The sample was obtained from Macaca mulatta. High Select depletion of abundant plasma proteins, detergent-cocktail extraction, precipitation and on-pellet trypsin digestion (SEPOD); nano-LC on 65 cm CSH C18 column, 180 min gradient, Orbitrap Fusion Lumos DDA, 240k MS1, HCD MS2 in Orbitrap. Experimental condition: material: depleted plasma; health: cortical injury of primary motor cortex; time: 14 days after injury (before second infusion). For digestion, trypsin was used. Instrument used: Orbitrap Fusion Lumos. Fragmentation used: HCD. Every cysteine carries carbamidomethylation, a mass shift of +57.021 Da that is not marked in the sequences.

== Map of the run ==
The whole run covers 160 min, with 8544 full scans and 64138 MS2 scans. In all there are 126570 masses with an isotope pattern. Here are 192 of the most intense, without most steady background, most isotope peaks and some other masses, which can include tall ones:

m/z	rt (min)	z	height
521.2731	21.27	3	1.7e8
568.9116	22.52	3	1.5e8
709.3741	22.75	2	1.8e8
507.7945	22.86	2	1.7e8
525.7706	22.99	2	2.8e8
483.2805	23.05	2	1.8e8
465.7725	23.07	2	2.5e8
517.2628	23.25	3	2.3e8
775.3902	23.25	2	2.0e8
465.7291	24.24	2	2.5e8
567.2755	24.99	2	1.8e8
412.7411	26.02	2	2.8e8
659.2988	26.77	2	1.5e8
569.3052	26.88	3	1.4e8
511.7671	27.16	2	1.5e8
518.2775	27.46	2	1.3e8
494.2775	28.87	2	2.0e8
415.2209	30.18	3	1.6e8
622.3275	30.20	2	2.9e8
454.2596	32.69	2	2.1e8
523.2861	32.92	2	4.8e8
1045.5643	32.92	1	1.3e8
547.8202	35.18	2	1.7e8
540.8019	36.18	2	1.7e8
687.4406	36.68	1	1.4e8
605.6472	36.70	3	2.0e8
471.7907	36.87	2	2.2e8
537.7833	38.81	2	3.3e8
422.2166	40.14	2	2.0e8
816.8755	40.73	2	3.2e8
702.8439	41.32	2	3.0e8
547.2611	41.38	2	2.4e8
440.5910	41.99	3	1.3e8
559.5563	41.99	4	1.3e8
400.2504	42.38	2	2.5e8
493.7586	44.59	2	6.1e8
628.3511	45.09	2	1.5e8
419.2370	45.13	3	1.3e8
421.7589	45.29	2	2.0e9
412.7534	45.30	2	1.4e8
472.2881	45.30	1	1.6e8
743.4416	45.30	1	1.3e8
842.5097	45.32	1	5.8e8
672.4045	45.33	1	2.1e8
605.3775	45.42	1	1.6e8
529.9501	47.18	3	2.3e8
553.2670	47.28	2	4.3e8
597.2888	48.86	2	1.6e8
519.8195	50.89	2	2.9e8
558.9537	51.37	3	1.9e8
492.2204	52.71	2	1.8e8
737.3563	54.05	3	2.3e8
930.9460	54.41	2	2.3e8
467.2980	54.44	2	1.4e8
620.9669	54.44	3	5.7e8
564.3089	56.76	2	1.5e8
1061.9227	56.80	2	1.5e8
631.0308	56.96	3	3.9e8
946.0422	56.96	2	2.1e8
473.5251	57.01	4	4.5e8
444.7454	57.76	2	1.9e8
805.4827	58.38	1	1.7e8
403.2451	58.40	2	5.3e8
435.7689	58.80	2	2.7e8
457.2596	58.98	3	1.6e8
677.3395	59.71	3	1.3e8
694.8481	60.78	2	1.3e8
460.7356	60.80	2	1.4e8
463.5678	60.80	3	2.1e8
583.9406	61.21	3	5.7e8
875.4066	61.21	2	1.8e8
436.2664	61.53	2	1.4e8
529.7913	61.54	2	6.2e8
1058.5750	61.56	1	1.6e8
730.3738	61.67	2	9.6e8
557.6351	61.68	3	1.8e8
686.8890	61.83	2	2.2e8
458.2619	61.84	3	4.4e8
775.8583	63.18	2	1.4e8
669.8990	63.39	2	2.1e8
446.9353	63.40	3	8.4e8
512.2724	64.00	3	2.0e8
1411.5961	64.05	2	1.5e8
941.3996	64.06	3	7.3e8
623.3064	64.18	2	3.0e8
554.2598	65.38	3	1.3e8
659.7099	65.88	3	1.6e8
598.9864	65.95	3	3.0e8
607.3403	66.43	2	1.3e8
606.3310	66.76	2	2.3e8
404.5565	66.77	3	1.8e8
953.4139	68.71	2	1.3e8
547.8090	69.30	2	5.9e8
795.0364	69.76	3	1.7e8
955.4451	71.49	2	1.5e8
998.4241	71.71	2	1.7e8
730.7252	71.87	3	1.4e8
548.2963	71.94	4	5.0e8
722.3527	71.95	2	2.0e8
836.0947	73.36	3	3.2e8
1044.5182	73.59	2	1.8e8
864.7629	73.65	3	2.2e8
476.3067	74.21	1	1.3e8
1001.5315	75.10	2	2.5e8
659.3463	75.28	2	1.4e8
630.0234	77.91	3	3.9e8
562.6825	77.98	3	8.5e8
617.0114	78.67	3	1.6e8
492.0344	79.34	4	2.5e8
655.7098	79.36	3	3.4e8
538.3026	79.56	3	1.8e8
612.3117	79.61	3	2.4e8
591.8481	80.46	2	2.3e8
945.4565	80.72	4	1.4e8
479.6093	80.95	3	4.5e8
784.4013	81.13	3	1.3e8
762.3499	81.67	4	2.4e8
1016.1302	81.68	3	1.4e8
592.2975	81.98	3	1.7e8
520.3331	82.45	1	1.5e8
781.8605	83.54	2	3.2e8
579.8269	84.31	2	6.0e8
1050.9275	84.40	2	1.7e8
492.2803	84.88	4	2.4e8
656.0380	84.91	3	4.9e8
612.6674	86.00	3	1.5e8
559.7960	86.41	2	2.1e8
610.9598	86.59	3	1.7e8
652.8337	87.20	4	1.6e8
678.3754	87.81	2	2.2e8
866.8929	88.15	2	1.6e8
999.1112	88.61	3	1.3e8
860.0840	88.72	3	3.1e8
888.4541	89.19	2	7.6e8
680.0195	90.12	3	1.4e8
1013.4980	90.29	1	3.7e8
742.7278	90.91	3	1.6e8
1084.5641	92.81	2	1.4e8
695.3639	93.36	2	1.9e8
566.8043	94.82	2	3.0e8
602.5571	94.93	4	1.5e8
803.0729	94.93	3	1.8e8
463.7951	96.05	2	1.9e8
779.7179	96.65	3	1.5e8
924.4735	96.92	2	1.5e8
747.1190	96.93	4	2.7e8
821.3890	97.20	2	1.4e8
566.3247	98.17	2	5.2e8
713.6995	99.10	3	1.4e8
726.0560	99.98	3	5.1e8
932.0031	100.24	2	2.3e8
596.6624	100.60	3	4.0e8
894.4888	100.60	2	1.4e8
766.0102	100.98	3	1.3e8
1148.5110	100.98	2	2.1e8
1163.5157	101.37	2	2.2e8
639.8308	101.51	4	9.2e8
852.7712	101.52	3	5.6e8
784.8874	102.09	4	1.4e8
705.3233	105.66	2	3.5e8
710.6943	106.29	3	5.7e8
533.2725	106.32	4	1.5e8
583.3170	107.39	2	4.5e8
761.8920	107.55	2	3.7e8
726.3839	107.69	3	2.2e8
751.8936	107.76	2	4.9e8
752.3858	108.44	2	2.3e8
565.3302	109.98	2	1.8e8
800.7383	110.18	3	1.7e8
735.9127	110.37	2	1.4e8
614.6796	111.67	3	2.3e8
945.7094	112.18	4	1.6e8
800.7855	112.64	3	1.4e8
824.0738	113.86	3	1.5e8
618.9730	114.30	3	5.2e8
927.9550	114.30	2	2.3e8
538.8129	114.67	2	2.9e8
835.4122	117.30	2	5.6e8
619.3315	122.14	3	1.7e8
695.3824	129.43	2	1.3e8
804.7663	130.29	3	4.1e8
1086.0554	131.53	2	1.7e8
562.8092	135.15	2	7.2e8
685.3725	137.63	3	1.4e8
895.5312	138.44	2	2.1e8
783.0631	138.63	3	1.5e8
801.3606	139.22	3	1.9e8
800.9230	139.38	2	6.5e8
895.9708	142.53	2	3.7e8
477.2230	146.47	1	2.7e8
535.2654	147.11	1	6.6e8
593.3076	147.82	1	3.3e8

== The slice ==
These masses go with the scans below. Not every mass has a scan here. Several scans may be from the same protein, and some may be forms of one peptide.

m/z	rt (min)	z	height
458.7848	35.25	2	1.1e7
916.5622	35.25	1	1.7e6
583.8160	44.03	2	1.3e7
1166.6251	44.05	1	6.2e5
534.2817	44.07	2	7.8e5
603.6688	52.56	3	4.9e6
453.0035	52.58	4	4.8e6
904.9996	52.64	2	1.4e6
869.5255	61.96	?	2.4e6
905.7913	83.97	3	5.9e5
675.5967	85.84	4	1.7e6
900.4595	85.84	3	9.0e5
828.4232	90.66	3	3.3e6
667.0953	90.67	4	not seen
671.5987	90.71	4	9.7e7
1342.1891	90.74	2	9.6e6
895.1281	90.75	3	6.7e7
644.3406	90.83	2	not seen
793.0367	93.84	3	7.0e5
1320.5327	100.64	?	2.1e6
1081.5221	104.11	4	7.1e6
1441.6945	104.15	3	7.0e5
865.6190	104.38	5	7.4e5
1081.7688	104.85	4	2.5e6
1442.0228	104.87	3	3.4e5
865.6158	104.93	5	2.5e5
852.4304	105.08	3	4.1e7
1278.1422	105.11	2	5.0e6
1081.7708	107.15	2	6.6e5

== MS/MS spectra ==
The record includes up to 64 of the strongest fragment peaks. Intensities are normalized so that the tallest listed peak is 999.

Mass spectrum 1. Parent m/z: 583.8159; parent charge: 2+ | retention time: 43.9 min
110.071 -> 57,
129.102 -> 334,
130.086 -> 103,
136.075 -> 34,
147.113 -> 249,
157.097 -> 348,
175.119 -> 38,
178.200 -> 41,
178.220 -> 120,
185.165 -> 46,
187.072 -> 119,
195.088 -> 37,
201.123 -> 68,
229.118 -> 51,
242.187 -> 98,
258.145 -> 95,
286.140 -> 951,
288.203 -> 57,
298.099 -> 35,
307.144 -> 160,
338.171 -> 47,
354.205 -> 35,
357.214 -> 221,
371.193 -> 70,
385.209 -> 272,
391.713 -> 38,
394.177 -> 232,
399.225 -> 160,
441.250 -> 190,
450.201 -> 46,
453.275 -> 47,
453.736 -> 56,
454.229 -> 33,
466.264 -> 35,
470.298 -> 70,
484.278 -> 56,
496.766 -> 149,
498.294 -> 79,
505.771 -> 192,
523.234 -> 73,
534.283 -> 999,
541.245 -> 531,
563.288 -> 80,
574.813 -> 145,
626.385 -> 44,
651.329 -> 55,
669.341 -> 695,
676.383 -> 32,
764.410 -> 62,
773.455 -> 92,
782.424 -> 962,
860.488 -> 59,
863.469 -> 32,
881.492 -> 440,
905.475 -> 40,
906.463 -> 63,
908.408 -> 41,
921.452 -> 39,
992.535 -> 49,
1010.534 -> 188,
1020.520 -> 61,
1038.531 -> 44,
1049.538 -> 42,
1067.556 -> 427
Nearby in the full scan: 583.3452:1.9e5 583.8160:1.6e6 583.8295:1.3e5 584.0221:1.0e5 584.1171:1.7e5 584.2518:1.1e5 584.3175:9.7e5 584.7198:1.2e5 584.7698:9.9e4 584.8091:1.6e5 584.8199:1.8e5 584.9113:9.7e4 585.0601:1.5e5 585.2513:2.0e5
Peaks accounted for: y9(2+) (534.283), y6 (782.424), b3 (286.140), y5 (669.341), y4 (541.245), y7 (881.492), y9 (1067.556), b2 (157.097), a2 (129.102), b4 (385.209), y1 (147.113), y3 (394.177), a4 (357.214), y8(2+) (505.771), y7(2+) (441.250), y8 (1010.534), y2 (307.144), int(GEVL) (399.225), y8-H2O(2+) (496.766), prec-H2O(2+) (574.813), int(GE) (187.072), y1-NH3 (130.086), int(LK) (242.187), a3 (258.145), b7 (773.455), b5 (498.294), y4-H2O (523.234), a5 (470.298), int(EV-CO) (201.123), y6-H2O (764.410), b9 (1020.520), b8 (860.488), y5-H2O (651.329), int(EV) (229.118), b6 (626.385), y9-H2O (1049.538), y6(2+) (391.713)
What it could be:
* VGEVLKFSCK: 0.99

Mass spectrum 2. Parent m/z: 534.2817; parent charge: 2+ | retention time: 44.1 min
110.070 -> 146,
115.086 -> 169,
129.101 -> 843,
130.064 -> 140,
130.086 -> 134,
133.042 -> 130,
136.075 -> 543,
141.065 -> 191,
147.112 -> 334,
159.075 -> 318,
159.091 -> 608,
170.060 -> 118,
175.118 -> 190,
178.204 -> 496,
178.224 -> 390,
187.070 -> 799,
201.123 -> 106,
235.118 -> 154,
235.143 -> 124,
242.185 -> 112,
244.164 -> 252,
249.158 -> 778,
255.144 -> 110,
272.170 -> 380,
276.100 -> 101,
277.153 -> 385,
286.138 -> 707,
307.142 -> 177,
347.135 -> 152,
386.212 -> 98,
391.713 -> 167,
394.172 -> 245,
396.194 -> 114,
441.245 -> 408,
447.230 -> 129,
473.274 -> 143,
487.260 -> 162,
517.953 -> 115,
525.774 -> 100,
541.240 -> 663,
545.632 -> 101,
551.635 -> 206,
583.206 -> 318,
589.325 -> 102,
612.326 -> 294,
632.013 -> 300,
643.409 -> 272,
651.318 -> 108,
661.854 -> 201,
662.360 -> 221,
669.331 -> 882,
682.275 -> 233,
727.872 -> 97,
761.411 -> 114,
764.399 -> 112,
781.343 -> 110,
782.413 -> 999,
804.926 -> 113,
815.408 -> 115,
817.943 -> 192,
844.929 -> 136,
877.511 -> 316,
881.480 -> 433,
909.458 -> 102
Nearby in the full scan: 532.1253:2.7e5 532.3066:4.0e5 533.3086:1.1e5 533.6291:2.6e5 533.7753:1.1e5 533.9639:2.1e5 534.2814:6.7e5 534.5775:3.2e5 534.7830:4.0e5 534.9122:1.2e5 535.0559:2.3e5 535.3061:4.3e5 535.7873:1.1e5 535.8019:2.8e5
Compared with scan 1, the neutral mass is about 99.07 Da lighter. Recurring here: that scan's y2, y3, y4, y5, y6, y6(2+), y7 and y7(2+). Shifted by that mass: that scan's b3 to 187.070 (b2 here), b4 to 286.138 (b3 here), b8 to 761.411 (b7 here).
Peaks accounted for: y6 (782.413), y5 (669.331), y1-H2O (129.101), b2 (187.070), b3 (286.138), y4 (541.240), y7 (881.480), y7(2+) (441.245), y1 (147.112), a2 (159.075), y3 (394.172), y2 (307.142), y6(2+) (391.713), y1-NH3 (130.086), C(cam) immonium (133.042), b7 (761.411), y6-H2O (764.399), y5-H2O (651.318)
What it could be:
* GEVLKFSCK: 0.99

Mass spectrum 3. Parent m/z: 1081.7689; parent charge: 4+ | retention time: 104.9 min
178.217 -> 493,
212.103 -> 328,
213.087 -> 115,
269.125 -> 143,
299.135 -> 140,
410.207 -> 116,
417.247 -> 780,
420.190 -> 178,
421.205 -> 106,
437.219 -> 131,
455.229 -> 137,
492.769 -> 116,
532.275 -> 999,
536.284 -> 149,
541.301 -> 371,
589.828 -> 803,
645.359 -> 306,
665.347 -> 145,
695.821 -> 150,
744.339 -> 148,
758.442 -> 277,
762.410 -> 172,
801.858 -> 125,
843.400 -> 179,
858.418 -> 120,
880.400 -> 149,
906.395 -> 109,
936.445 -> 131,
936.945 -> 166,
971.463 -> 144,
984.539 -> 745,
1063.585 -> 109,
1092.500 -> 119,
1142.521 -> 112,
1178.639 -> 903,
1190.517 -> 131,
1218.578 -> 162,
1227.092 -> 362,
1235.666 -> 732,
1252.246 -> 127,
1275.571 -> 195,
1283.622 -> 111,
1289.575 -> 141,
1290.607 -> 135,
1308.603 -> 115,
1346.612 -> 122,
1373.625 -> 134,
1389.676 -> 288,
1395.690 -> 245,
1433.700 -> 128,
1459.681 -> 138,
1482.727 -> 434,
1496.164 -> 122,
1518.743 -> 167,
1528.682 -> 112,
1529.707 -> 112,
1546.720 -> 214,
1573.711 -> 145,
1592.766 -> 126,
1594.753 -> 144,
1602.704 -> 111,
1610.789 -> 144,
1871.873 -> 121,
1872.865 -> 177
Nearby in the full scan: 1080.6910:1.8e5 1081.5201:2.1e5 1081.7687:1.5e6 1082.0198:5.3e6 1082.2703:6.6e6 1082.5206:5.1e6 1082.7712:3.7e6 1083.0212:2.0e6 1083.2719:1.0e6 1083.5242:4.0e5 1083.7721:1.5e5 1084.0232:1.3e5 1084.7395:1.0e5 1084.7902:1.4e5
Peaks accounted for: y5 (532.275), y11 (1178.639), y11(2+) (589.828), y4 (417.247), y9 (984.539), y12 (1235.666), y14 (1482.727), y10(2+) (541.301), y22(2+) (1227.092), int(PN) (212.103), y6 (645.359), y25(2+) (1389.676), y7 (758.442), y13 (1395.690), b14 (1546.720), b17 M+1 (1872.865), b17(2+) M+1 (936.945), y22-NH3(2+) (1218.578), b6-H2O (536.284), int(PTCKEQ) (744.339), int(PPELLN(deam)) (665.347), b28(2+) (1573.711), y15 (1610.789), int(GPN) (269.125), b11 (1289.575), int(PNS) (299.135), b13 (1459.681), b5 (455.229), y34(3+) (1290.607), b5-H2O (437.219), b17(2+) (936.445), y15-H2O (1592.766), b12 (1346.612), b17 (1871.873), y9(2+) (492.769), int(PD) (213.087), b14-NH3 (1529.707), b10 (1142.521), b14-H2O (1528.682), y23(2+) (1283.622), y10-H2O (1063.585)
What it could be:
* VGPNSVQCYHFGLSPDLPTCKEQVQSCGPPPELLN(deam)GNVK: 0.98

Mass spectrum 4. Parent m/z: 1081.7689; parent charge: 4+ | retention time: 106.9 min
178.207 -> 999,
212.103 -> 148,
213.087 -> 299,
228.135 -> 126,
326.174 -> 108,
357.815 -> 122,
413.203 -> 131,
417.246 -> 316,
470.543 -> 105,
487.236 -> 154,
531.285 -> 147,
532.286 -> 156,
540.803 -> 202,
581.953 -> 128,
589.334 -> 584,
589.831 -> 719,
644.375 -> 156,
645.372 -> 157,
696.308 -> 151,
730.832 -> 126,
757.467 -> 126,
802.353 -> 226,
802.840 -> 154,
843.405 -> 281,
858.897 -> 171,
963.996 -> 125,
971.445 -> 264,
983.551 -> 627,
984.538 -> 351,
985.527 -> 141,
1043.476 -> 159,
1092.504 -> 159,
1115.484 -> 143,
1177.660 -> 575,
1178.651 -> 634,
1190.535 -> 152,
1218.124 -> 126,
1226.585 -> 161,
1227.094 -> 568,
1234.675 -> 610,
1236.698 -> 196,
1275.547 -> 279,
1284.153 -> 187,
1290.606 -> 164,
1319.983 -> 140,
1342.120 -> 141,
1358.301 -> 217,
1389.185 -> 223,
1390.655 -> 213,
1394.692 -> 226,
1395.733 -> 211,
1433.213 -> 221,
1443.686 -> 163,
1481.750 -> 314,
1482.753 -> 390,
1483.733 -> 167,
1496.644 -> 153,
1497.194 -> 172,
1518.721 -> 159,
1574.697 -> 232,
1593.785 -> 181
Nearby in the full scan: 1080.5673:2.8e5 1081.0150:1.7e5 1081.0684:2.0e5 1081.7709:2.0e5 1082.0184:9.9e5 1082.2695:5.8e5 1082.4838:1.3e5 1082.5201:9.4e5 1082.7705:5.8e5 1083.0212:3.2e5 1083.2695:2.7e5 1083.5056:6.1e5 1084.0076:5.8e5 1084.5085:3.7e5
Peaks accounted for: y11(2+) M+1 (589.831), y9 (983.551), y12 (1234.675), y11(2+) (589.334), y11 (1177.660), y14 M+1 (1482.753), y4 (417.246), y14 (1481.750), y13 (1394.692), y25(2+) (1389.185), y10(2+) (540.803), y22(2+) (1226.585), y6 (644.375), y10-NH3(2+) (532.286), int(PTCK) (487.236), y5 (531.285), int(LSPD) (413.203), b13(2+) (730.832), y7 (757.467)
What it could be:
* VGPN(deam)SVQCYHFGLSPDLPTCKEQVQSCGPPPELLNGNVK: 0.65
* VGPNSVQ(deam)CYHFGLSPDLPTCKEQVQSCGPPPELLNGNVK: 0.10
* VGPNSVQCYHFGLSPDLPTCKEQ(deam)VQSCGPPPELLNGNVK: 0.05
* VGPNSVQCYHFGLSPDLPTCKEQVQ(deam)SCGPPPELLNGNVK: 0.05
Too few site-determining ions to place the modification firmly.

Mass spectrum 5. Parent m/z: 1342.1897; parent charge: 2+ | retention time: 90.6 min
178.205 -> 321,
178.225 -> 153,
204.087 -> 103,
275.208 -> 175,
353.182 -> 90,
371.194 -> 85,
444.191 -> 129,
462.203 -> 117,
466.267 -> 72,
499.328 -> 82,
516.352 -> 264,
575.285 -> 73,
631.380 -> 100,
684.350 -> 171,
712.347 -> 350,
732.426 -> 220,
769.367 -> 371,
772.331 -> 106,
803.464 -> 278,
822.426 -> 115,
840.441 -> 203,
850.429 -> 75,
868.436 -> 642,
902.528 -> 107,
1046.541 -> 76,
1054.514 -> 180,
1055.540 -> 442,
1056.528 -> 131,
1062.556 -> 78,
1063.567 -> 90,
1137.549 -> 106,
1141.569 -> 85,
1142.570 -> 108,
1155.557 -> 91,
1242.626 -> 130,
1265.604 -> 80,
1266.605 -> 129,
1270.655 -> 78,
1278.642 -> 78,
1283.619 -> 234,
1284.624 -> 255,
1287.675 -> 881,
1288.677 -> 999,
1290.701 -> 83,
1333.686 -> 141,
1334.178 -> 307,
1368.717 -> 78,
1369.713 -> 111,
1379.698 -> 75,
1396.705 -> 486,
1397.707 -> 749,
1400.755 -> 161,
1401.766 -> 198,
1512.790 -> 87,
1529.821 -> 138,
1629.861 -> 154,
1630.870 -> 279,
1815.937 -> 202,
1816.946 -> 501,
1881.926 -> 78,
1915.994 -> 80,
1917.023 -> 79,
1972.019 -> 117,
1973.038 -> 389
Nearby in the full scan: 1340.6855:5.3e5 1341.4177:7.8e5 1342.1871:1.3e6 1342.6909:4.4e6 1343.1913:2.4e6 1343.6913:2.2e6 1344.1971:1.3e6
Peaks accounted for: y11 M+1 (1288.677), y11 (1287.675), b12 M+1 (1397.707), b8 (868.436), b12 (1396.705), b7 (769.367), b6 (712.347), prec-NH3(2+) M+1 (1334.178), y14 M+1 (1630.870), y7 (803.464), y4 (516.352), b11 M+1 (1284.624), b11 (1283.619), y6 (732.426), a8 (840.441), y15 (1815.937), y12 M+1 (1401.766), b9 (1054.514), y2 (275.208), a6 (684.350), y12 (1400.755), y14 (1629.861), prec-NH3(2+) (1333.686), b4-H2O (444.191), b11-NH3 (1266.605), b4 (462.203), y17 (1972.019), a12 M+1 (1369.713), y8 (902.528), b10-H2O (1137.549), y5 (631.380), b10 (1155.557), y9 M+1 (1063.567), y4-NH3 (499.328), b11-H2O (1265.604), a12 (1368.717), y9 (1062.556), y11-NH3 (1270.655), y18-NH3(2+) (1046.541), b12-NH3 (1379.698), b8-H2O (850.429), b5 (575.285)
What it could be:
* SITCIHGVWTQLPQCVATDQLKK: 0.99

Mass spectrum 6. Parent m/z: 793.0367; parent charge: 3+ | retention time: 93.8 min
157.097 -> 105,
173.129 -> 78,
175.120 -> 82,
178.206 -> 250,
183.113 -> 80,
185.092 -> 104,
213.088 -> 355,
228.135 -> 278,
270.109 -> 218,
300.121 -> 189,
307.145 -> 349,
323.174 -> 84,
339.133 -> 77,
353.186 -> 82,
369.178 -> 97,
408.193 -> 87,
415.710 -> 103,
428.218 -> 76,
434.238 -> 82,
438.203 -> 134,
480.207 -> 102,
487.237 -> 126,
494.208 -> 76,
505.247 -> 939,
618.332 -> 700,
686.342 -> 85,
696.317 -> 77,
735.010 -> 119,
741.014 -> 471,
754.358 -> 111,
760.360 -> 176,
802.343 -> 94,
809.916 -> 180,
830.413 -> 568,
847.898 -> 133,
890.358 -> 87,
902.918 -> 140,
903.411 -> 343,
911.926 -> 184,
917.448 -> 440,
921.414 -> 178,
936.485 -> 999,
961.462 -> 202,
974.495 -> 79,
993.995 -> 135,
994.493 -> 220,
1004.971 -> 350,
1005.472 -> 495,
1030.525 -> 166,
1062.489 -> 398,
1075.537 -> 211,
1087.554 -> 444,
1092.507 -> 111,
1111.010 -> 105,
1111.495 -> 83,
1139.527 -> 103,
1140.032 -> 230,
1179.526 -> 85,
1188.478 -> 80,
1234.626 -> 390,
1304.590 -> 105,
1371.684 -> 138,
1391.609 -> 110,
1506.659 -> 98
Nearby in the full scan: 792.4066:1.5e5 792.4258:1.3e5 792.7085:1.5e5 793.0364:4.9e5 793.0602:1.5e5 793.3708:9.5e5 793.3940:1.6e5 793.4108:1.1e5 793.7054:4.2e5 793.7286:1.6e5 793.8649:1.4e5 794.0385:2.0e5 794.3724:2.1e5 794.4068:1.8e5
Peaks accounted for: y4 (505.247), y5 (618.332), y7 (830.413), y17(2+) M+1 (1005.472), y19(3+) (741.014), y10 (1087.554), y8 (917.448), y18(2+) (1062.489), y11 (1234.626), int(PN(deam)) (213.088), y17(2+) (1004.971), y2 (307.145), y15-NH3(2+) (903.411), int(VQ) (228.135), y20(2+) M+1 (1140.032), int(GPN(deam)) (270.109), y16(2+) (961.462), int(PN(deam)S) (300.121), y15(2+) (911.926), y9 (1030.525), y15-H2O(2+) (902.918), y12 (1371.684), b5-H2O (438.203), y14(2+) (847.898), y4-H2O (487.237), y19(2+) (1111.010), b2 (157.097), int(SP) (185.092), y7(2+) (415.710), y20(2+) (1139.527), b4 (369.178), y3 (408.193), y12(2+) (686.342)
What it could be:
* VGPN(deam)SVQCYHFGLSPDLPTCK: 0.98

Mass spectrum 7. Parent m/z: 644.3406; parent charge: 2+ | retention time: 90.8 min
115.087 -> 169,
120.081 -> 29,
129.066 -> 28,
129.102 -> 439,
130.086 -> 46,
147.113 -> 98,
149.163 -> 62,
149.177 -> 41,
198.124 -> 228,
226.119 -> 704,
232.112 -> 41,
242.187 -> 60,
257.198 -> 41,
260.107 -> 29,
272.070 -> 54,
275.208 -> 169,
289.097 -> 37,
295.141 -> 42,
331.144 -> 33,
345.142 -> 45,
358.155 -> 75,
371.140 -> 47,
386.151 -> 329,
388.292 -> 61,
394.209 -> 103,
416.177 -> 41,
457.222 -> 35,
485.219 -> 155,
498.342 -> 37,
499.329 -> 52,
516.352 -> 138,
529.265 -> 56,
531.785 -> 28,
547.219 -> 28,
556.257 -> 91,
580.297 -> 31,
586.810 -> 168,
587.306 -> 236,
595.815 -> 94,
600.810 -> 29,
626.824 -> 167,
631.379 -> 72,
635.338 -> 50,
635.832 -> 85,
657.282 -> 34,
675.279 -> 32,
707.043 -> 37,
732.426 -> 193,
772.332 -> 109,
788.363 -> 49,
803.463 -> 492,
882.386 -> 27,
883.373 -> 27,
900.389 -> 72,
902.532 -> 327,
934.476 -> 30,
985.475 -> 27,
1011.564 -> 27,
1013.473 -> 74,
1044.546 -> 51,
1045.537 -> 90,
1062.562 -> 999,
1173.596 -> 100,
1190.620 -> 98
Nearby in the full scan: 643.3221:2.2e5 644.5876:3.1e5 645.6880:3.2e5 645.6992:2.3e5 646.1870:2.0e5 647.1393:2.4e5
Relative to scan 5, the neutral mass is about 1395.70 Da lighter. Shared peaks include that scan's y2, y4, y5, y6, y7, y8 and y9.
Peaks accounted for: y9 (1062.562), b2 (226.119), y7 (803.463), y1-H2O (129.102), b3 (386.151), y8 (902.532), y10-NH3(2+) (587.306), a2 (198.124), y6 (732.426), y2 (275.208), y10-H2O(2+) (586.810), b4 (485.219), y4 (516.352), b7 (772.332), y10-NH3 (1173.596), y1 (147.113), y10 (1190.620), y10(2+) (595.815), b5 (556.257), y9-NH3 (1045.537), prec-NH3(2+) (635.832), a3 (358.155), b9 (1013.473), y5 (631.379), b8 (900.389), y3 (388.292), int(LK) (242.187), y4-NH3 (499.329), y9-H2O (1044.546), prec-H2O(2+) (635.338), y1-NH3 (130.086), int(TDQ) (345.142), int(CV-CO) (232.112), int(ATDQ) (416.177), y2-H2O (257.198), int(QC) (289.097), y4-H2O (498.342), a4 (457.222), int(CVA) (331.144), int(CV) (260.107), y9(2+) (531.785), b8-H2O (882.386), a9 (985.475)
What it could be:
* PQCVATDQLKK: 0.99

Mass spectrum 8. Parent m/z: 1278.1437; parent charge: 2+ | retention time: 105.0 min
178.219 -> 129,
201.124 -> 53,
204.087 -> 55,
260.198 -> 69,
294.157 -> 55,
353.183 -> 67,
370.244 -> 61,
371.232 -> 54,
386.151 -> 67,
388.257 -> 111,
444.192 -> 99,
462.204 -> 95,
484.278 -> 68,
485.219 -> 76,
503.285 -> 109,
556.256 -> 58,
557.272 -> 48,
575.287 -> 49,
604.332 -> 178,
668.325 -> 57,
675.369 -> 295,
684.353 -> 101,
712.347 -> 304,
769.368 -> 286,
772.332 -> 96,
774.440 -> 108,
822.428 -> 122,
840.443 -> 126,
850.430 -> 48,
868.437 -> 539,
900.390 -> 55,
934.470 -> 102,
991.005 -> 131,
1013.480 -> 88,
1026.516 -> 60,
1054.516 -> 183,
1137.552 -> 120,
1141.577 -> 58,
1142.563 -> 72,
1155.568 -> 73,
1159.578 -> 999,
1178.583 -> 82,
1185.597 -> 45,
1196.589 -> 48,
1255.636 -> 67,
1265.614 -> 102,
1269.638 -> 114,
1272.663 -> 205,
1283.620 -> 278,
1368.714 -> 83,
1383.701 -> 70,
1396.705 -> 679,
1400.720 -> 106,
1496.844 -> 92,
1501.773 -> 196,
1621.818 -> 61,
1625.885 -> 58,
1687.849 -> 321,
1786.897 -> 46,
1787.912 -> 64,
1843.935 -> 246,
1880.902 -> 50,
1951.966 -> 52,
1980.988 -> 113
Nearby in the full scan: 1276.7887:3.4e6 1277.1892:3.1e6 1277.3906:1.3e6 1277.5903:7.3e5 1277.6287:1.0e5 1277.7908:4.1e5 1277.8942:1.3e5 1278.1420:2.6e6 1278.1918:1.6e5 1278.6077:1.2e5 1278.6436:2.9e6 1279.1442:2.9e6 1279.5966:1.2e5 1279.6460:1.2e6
Compared with scan 5, the neutral mass is about 128.09 Da lighter. The peaks in common include scan 5's b5, b6, b7, b8, b9, b10, b11 and b12. Moved by the same mass: scan 5's y4 to 388.257 (y3 here), y5 to 503.285 (y4 here), y6 to 604.332 (y5 here), y7 to 675.369 (y6 here), y8 to 774.440 (y7 here).
Peaks accounted for: y10 (1159.578), b12 (1396.705), b8 (868.437), y14 (1687.849), b6 (712.347), y6 (675.369), b7 (769.368), b11 (1283.620), y16 (1843.935), y11 (1272.663), y13 (1501.773), b9 (1054.516), y5 (604.332), y17(2+) (991.005), a8 (840.443), b10-H2O (1137.552), prec-NH3(2+) (1269.638), y17 (1980.988), y3 (388.257), y4 (503.285), y7 (774.440), y12 (1400.720), y8 (934.470), b11-H2O (1265.614), a6 (684.353), b4-H2O (444.192), b4 (462.204), a12 (1368.714), int(PQCV) (485.219), b10 (1155.568), y10-NH3 (1142.563), y12-NH3 (1383.701), y2 (260.198), y11-NH3 (1255.636), int(PQC) (386.151), y3-H2O (370.244), b14 (1621.818), a9 (1026.516), int(PQCVA) (556.256), y10-H2O (1141.577), int(HGV) (294.157), y3-NH3 (371.232), b2 (201.124), b17 (1951.966), b16 (1880.902), b5 (575.287), b8-H2O (850.430), b21-NH3(2+) (1196.589), b5-H2O (557.272)
What it could be:
* SITCIHGVWTQLPQCVATDQLK: 0.99

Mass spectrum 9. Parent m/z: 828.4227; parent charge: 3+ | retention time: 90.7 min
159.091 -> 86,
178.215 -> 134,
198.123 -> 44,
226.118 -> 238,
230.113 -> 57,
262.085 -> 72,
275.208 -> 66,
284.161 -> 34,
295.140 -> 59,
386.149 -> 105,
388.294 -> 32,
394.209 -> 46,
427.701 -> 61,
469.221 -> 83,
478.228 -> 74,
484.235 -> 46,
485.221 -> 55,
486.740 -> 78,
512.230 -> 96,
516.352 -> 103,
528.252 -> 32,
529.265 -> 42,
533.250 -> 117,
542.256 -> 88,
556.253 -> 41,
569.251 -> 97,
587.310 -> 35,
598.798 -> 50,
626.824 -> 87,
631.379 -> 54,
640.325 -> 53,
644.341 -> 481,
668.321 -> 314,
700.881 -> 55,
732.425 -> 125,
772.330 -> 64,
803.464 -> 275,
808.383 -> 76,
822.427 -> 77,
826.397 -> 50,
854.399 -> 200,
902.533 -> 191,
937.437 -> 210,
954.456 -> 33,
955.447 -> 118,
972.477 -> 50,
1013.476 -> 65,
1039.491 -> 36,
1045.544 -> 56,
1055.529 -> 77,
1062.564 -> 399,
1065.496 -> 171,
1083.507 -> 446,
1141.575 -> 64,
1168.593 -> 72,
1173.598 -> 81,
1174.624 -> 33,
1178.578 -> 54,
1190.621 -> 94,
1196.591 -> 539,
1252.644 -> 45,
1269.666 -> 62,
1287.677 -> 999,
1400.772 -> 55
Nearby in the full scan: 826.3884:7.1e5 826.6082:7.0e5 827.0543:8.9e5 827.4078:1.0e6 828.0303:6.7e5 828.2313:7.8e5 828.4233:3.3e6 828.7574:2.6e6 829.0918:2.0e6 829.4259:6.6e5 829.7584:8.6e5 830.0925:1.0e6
Against scan 5, the neutral mass is about 200.12 Da lighter. The peaks in common include that scan's y4, y5, y6, y7, y8, y9, y11 and y12. Shifted by that mass: that scan's b4 to 262.085 (b2 here), b6 to 512.230 (b4 here), b7 to 569.251 (b5 here), b8 to 668.321 (b6 here), b9 to 854.399 (b7 here).
Peaks accounted for: y11 (1287.677), b10 (1196.591), y11(2+) (644.341), b9 (1083.507), y9 (1062.564), b6 (668.321), y7 (803.464), int(PQ) (226.118), b8-H2O (937.437), b7 (854.399), y8 (902.533), b9-H2O (1065.496), y6 (732.425), b8 (955.447), b9-H2O(2+) (533.250), int(PQC) (386.149), y4 (516.352), b5 (569.251), b4 (512.230), y10 (1190.621), b9(2+) (542.256), W immonium (159.091), b8-H2O(2+) (469.221), y10-NH3 (1173.598), prec-H2O(3+) (822.427), b8(2+) (478.228), b2 (262.085), a10 (1168.593), y2 (275.208), y11-H2O (1269.666), b7(2+) (427.701), int(TQ) (230.113), y9-NH3 (1045.544), y12 (1400.772), int(PQCV) (485.221), y12(2+) (700.881), b10-H2O (1178.578), y5 (631.379), a6 (640.325), b10(2+) (598.798), a4 (484.235), int(PQ-CO) (198.123), int(PQCVA) (556.253), b18-H2O(2+) (1039.491), y3 (388.294)
What it could be:
* TCIHGVWTQLPQCVATDQLKK: 0.99

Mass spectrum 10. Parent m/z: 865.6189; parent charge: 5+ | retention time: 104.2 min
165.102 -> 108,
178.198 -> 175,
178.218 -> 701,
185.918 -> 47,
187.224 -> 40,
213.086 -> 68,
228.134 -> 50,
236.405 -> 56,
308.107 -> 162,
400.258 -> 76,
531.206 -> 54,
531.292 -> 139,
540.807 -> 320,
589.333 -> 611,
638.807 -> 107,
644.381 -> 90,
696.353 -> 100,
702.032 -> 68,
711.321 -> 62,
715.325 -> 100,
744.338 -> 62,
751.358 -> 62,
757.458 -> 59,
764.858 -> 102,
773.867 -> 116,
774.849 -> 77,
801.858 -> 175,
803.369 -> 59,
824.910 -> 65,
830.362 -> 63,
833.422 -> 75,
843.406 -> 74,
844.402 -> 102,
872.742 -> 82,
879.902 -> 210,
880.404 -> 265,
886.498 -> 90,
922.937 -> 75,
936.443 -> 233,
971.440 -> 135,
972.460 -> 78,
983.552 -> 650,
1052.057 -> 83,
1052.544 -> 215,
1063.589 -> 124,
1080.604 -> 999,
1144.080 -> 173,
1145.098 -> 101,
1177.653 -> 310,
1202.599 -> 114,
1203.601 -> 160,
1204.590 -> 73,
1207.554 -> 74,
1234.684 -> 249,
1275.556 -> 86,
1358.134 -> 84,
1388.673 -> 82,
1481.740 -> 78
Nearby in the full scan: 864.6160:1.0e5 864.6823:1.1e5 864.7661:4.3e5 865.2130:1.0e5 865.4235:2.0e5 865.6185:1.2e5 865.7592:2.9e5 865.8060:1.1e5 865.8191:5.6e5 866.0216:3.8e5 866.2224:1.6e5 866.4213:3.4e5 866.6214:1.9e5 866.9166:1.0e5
Peaks accounted for: y10 (1080.604), y9 (983.552), y11(2+) (589.333), y10(2+) (540.807), y11 (1177.653), b16(2+) M+1 (880.404), y12 (1234.684), b17(2+) (936.443), b16(2+) (879.902), y5 (531.292), y10-NH3 (1063.589), b14(2+) (773.867), b14-H2O(2+) (764.858), y6 (644.381), y8 (886.498), y14 (1481.740), int(PD) (213.086), int(PTCKEQ) (744.338), y7 (757.458), int(VQ) (228.134)
What it could be:
* VGPNSVQCYHFGLSPDLPTCKEQVQSCGPPPELLNGNVK via the M+1 peak: 0.85

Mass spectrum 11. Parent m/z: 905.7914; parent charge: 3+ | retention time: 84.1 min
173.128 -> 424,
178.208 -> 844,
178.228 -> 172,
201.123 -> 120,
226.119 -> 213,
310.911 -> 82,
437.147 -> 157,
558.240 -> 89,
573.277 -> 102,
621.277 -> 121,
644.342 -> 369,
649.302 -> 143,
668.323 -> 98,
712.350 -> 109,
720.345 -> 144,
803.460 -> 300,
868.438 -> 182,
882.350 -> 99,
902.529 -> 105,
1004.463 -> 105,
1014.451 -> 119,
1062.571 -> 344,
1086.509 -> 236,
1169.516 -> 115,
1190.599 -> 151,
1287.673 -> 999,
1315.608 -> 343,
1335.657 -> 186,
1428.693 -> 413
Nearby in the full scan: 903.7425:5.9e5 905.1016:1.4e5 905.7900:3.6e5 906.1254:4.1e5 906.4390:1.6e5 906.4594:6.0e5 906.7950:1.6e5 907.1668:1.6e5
Peaks accounted for: y11 (1287.673), a2 (173.128), b12 (1428.693), y11(2+) (644.342), y9 (1062.571), b11 (1315.608), y7 (803.460), b9 (1086.509), int(PQ) (226.119), b8 (868.438), y10 (1190.599), b11-H2O(2+) (649.302), b2 (201.123), b6 (712.350), y8 (902.529)
What it could be:
* SITCIHGVW(diox)TQLPQCVATDQLKK: 0.40

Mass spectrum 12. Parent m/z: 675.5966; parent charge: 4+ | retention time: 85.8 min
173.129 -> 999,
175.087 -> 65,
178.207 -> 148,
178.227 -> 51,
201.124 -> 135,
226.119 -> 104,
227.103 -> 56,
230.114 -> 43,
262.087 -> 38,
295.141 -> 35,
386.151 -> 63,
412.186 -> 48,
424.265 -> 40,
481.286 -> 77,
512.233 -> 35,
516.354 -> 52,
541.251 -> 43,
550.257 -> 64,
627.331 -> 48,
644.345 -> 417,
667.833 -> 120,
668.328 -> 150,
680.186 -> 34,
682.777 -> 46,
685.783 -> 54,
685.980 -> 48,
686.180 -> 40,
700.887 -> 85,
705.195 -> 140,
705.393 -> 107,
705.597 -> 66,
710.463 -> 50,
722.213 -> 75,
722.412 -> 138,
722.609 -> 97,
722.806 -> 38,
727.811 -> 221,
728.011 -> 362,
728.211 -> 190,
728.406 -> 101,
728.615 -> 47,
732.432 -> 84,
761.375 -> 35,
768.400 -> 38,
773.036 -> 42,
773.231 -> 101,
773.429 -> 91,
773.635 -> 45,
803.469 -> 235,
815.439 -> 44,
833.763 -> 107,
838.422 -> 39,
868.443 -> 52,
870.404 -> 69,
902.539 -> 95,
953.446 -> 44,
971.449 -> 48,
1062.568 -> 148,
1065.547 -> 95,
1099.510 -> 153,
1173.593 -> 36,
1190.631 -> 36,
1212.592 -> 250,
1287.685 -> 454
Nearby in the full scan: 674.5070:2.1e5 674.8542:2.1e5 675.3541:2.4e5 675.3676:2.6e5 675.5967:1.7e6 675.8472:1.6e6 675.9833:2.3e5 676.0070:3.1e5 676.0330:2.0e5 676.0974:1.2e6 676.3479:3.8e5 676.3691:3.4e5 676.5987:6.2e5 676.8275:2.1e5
Relative to scan 5, this peptide measures about 15.99 Da heavier. Shared peaks include that scan's b8, y4, y6, y7, y8, y9 and y11.
Peaks accounted for: a2 (173.129), y11 (1287.685), y11(2+) (644.345), y7 (803.469), y9 (1062.568), b2 (201.124), y21(3+) (833.763), int(PQ) (226.119), y8 (902.539), y12(2+) (700.887), y6 (732.432), int(PQC) (386.151), y4 (516.354), b8 (868.443), y14(2+) (815.439), int(TQ) (230.114), int(TC) (262.087), y10-NH3 (1173.593), y10 (1190.631), int(TCIH) (512.233)
What it could be:
* SITCIHGVW(ox)TQLPQCVATDQLKK: 0.90

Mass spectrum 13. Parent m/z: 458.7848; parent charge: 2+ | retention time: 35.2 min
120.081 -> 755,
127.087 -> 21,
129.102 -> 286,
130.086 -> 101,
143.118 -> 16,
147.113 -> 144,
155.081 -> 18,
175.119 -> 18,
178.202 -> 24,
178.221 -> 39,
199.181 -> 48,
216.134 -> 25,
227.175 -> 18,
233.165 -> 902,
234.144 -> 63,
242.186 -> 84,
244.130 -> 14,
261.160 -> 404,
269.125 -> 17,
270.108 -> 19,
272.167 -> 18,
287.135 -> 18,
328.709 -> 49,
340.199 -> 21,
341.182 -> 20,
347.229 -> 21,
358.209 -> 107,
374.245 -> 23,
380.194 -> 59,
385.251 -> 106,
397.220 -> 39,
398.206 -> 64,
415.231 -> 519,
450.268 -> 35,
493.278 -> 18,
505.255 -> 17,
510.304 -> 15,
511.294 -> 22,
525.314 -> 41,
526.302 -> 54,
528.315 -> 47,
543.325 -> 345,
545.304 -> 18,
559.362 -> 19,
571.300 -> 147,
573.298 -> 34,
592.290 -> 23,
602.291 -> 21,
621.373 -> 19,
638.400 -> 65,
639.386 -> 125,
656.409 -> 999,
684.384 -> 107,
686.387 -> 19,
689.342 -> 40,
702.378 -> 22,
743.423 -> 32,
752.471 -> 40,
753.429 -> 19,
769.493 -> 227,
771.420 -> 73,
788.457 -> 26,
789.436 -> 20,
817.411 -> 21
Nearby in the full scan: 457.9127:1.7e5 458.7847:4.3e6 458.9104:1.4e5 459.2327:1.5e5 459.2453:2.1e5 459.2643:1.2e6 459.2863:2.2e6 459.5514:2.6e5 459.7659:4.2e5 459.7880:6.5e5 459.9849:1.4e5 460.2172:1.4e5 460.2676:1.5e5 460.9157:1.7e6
Peaks accounted for: b6 (656.409), a2 (233.165), F immonium (120.081), y4 (415.231), b2 (261.160), y5 (543.325), y1-H2O (129.102), y7 (769.493), y1 (147.113), b6-NH3 (639.386), y3 (358.209), y7(2+) (385.251), y1-NH3 (130.086), int(LK) (242.186), b6-H2O (638.400), y4-NH3 (398.206), y5-NH3 (526.302), b6(2+) (328.709), int(LL-CO) (199.181), y7-NH3 (752.471), y4-H2O (397.220), prec-NH3(2+) (450.268), b3 (374.245), y3-H2O (340.199), int(GP-CO) (127.087), y3-NH3 (341.182), b7-NH3 (753.429), b5 (559.362), y5(2+) (272.167), int(LL) (227.175), int(GP) (155.081), int(GPN) (269.125), y2-NH3 (244.130)
What it could be:
* FLLKGPNK: 0.99
Probable second peptide in the scan: RVWELSK, 2+, precursor 459.26. Ions: y2 (234.144), y3 (347.229), b4 (571.300), b5 (684.384), b6 (771.420)

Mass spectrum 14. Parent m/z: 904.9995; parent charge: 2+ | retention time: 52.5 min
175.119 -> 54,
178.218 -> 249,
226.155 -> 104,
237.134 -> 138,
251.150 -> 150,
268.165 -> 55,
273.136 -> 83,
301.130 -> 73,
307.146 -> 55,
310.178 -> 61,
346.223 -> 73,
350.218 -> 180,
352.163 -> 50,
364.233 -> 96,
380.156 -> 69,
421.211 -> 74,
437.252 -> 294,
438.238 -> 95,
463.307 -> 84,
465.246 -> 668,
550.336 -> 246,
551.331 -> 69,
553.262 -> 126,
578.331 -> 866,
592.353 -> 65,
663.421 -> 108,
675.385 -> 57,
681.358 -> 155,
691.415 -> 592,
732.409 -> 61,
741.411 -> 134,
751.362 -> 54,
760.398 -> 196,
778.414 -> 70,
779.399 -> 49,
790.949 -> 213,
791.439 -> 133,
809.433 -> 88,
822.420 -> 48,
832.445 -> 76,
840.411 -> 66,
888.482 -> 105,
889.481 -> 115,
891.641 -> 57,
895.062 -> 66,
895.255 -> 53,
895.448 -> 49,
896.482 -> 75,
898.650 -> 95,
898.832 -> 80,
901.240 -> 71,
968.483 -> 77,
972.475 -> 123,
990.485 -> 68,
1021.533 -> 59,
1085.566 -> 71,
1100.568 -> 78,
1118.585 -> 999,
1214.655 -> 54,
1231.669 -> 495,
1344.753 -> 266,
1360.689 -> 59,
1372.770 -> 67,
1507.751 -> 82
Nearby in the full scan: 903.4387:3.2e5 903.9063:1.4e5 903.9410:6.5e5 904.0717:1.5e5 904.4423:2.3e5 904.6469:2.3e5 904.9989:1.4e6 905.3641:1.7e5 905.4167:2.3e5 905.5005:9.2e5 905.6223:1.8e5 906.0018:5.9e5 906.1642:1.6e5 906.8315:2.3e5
Peaks accounted for: y9 (1118.585), b5 (578.331), b4 (465.246), b6 (691.415), y10 (1231.669), a4 (437.252), y11 (1344.753), a5 (550.336), y13(2+) (790.949), int(PKKDQY) (760.398), int(VHL) (350.218), y5 (681.358), int(HL) (251.150), int(VH) (237.134), y12(2+) (741.411), y6-H2O (791.439), y4 (553.262), y7-NH3 (889.481), a6 (663.421), int(PK) (226.155), int(HLL) (364.233), y3 (438.238), int(VHLL) (463.307), y9-H2O (1100.568), prec-NH3(2+) (896.482), y3-NH3 (421.211), y12-H2O(2+) (732.409), y2 (310.178), y8 (1021.533), y10-NH3 (1214.655), int(DVH) (352.163)
What it could be:
* IDVHLLPDPKKDQYK: 0.99

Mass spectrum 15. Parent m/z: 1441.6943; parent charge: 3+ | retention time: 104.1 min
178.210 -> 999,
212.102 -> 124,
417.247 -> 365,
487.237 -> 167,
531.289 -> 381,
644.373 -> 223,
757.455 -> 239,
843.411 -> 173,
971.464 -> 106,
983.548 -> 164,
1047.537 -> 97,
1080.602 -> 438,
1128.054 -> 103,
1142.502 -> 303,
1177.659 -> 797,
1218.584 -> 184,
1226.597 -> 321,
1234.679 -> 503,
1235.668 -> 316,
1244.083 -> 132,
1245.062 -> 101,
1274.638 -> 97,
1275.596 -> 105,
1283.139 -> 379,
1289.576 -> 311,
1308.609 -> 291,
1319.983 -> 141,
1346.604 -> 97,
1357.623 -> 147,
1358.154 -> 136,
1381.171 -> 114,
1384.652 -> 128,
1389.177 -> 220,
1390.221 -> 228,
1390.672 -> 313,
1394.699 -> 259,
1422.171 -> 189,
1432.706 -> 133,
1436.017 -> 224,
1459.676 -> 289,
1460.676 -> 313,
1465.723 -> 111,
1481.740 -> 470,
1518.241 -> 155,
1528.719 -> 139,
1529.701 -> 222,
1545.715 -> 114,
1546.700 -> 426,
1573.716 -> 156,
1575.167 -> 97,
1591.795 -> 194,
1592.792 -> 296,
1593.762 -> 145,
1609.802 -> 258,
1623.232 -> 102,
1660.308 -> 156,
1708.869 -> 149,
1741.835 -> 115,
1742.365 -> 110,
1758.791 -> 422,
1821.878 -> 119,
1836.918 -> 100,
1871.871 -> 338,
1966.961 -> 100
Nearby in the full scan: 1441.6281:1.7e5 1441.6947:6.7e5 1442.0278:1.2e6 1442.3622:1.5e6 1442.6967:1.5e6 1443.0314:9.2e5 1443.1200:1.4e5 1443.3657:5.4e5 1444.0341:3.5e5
Relative to scan 3, the neutral mass is about 0.99 Da lighter. Shared peaks include scan 3's b10, b11, b12, b13, b14, b17, b28(2+) and y4. Shifted by that mass: that scan's y5 to 531.289, y6 to 644.373, y7 to 757.455, y9 to 983.548, y11 to 1177.659.
Peaks accounted for: y11 (1177.659), y12 (1234.679), y14 (1481.740), y10 (1080.602), b14 (1546.700), b16 (1758.791), y5 (531.289), y23(2+) (1283.139), y4 (417.247), b17 (1871.871), y22(2+) (1226.597), b13 M+1 (1460.676), b11 (1289.576), b10 (1142.502), y15-NH3 (1592.792), b13 (1459.676), y13 (1394.699), y15 (1609.802), y7 (757.455), prec-NH3(3+) (1436.017), y6 (644.373), b14-NH3 (1529.701), y25(2+) (1389.177), y15-H2O (1591.795), int(PTCK) (487.237), y9 (983.548), b28(2+) (1573.716), y16 (1708.869), b24(2+) (1357.623), b14-H2O (1528.719), y26(2+) (1432.706), b22(2+) (1244.083), int(PN) (212.102), y17 (1836.918), y19(2+) (1047.537), y23-NH3(2+) (1274.638), b12 (1346.604)
What it could be:
* VGPNSVQCYHFGLSPDLPTCKEQVQSCGPPPELLNGNVK: 0.99

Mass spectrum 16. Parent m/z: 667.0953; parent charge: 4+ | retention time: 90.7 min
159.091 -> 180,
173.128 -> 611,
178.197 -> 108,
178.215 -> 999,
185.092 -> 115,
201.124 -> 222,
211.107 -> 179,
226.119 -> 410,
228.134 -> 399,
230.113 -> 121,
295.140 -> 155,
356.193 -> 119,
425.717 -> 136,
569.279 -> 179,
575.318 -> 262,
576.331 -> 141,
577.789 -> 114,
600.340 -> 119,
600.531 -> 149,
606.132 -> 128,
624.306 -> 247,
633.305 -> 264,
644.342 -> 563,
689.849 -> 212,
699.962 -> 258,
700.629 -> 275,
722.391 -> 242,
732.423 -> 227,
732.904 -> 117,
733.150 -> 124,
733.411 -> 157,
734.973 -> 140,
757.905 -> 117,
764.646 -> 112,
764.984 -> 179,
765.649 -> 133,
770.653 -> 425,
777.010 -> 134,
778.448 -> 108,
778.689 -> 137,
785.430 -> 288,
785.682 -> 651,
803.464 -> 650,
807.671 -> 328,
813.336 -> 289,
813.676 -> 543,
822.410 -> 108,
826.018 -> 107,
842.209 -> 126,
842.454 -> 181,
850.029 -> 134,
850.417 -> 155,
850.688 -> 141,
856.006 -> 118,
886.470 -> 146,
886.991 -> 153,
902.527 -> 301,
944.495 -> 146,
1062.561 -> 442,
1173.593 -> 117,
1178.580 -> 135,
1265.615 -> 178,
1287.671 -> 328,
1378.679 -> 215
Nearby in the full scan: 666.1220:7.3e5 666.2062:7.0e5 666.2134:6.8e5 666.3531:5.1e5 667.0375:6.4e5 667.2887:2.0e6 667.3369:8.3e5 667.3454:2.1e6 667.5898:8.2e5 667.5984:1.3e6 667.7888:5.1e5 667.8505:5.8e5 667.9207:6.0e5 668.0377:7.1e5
Peaks accounted for: y7 (803.464), a2 (173.128), y11(2+) (644.342), y9 (1062.561), y11 (1287.671), y8 (902.527), b11(2+) (633.305), b11-H2O(2+) (624.306), y6 (732.423), b2 (201.124), b12 (1378.679), b12(2+) (689.849), W immonium (159.091), b10(2+) (569.279), b11 (1265.615), b8 (850.417), b8(2+) (425.717), y10-NH3 (1173.593), y21(3+) (822.410)
What it could be:
* SIT(-h2o)CIHGVWTQLPQCVATDQLKK: 0.30

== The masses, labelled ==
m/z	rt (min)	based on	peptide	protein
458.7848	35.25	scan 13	FLLKGPNK	CFH
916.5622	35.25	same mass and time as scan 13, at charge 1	FLLKGPNK	CFH
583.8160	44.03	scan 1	VGEVLKFSCK	CFH
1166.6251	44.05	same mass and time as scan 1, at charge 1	VGEVLKFSCK	CFH
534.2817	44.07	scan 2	GEVLKFSCK	CFH
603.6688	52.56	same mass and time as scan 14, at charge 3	IDVHLLPDPKKDQYK	CFH
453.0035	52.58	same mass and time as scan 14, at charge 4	IDVHLLPDPKKDQYK	CFH
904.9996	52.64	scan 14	IDVHLLPDPKKDQYK	CFH
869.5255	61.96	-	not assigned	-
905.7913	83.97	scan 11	SITCIHGVW(diox)TQLPQCVATDQLKK (only a guess)	CFH, if the peptide is right
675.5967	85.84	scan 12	SITCIHGVW(ox)TQLPQCVATDQLKK	CFH
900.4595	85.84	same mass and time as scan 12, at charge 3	SITCIHGVW(ox)TQLPQCVATDQLKK	CFH
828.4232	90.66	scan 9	TCIHGVWTQLPQCVATDQLKK	CFH
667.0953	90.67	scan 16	SIT(-h2o)CIHGVWTQLPQCVATDQLKK (only a guess)	CFH, if the peptide is right
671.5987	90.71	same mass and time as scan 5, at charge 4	SITCIHGVWTQLPQCVATDQLKK	CFH
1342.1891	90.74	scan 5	SITCIHGVWTQLPQCVATDQLKK	CFH
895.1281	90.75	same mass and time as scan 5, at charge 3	SITCIHGVWTQLPQCVATDQLKK	CFH
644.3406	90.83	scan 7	PQCVATDQLKK	CFH
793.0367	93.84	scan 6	VGPN(deam)SVQCYHFGLSPDLPTCK	CFH
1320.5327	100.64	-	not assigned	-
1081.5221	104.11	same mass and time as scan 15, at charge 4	VGPNSVQCYHFGLSPDLPTCKEQVQSCGPPPELLNGNVK	CFH
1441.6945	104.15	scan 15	VGPNSVQCYHFGLSPDLPTCKEQVQSCGPPPELLNGNVK	CFH
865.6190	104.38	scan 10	VGPNSVQCYHFGLSPDLPTCKEQVQSCGPPPELLNGNVK via the M+1 peak	CFH
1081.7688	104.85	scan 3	VGPNSVQCYHFGLSPDLPTCKEQVQSCGPPPELLN(deam)GNVK	CFH
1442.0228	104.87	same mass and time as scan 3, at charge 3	VGPNSVQCYHFGLSPDLPTCKEQVQSCGPPPELLN(deam)GNVK	CFH
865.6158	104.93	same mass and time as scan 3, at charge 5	VGPNSVQCYHFGLSPDLPTCKEQVQSCGPPPELLN(deam)GNVK	CFH
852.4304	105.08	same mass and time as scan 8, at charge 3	SITCIHGVWTQLPQCVATDQLK	CFH
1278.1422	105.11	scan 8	SITCIHGVWTQLPQCVATDQLK	CFH
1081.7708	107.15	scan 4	VGPN(deam)SVQCYHFGLSPDLPTCKEQVQSCGPPPELLNGNVK (site uncertain)	CFH

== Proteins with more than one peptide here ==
- Scans 1, 2, 3, 4, 5, 6, 7, 8, 9, 10, 12, 13, 14 and 15: 10 peptides of Complement factor H (CFH, H9H3P6). These scans cover residues 574-598, 604-642, 663-670 and 730-752 of its 1235 residues. Scans 11 and 16 may belong here too.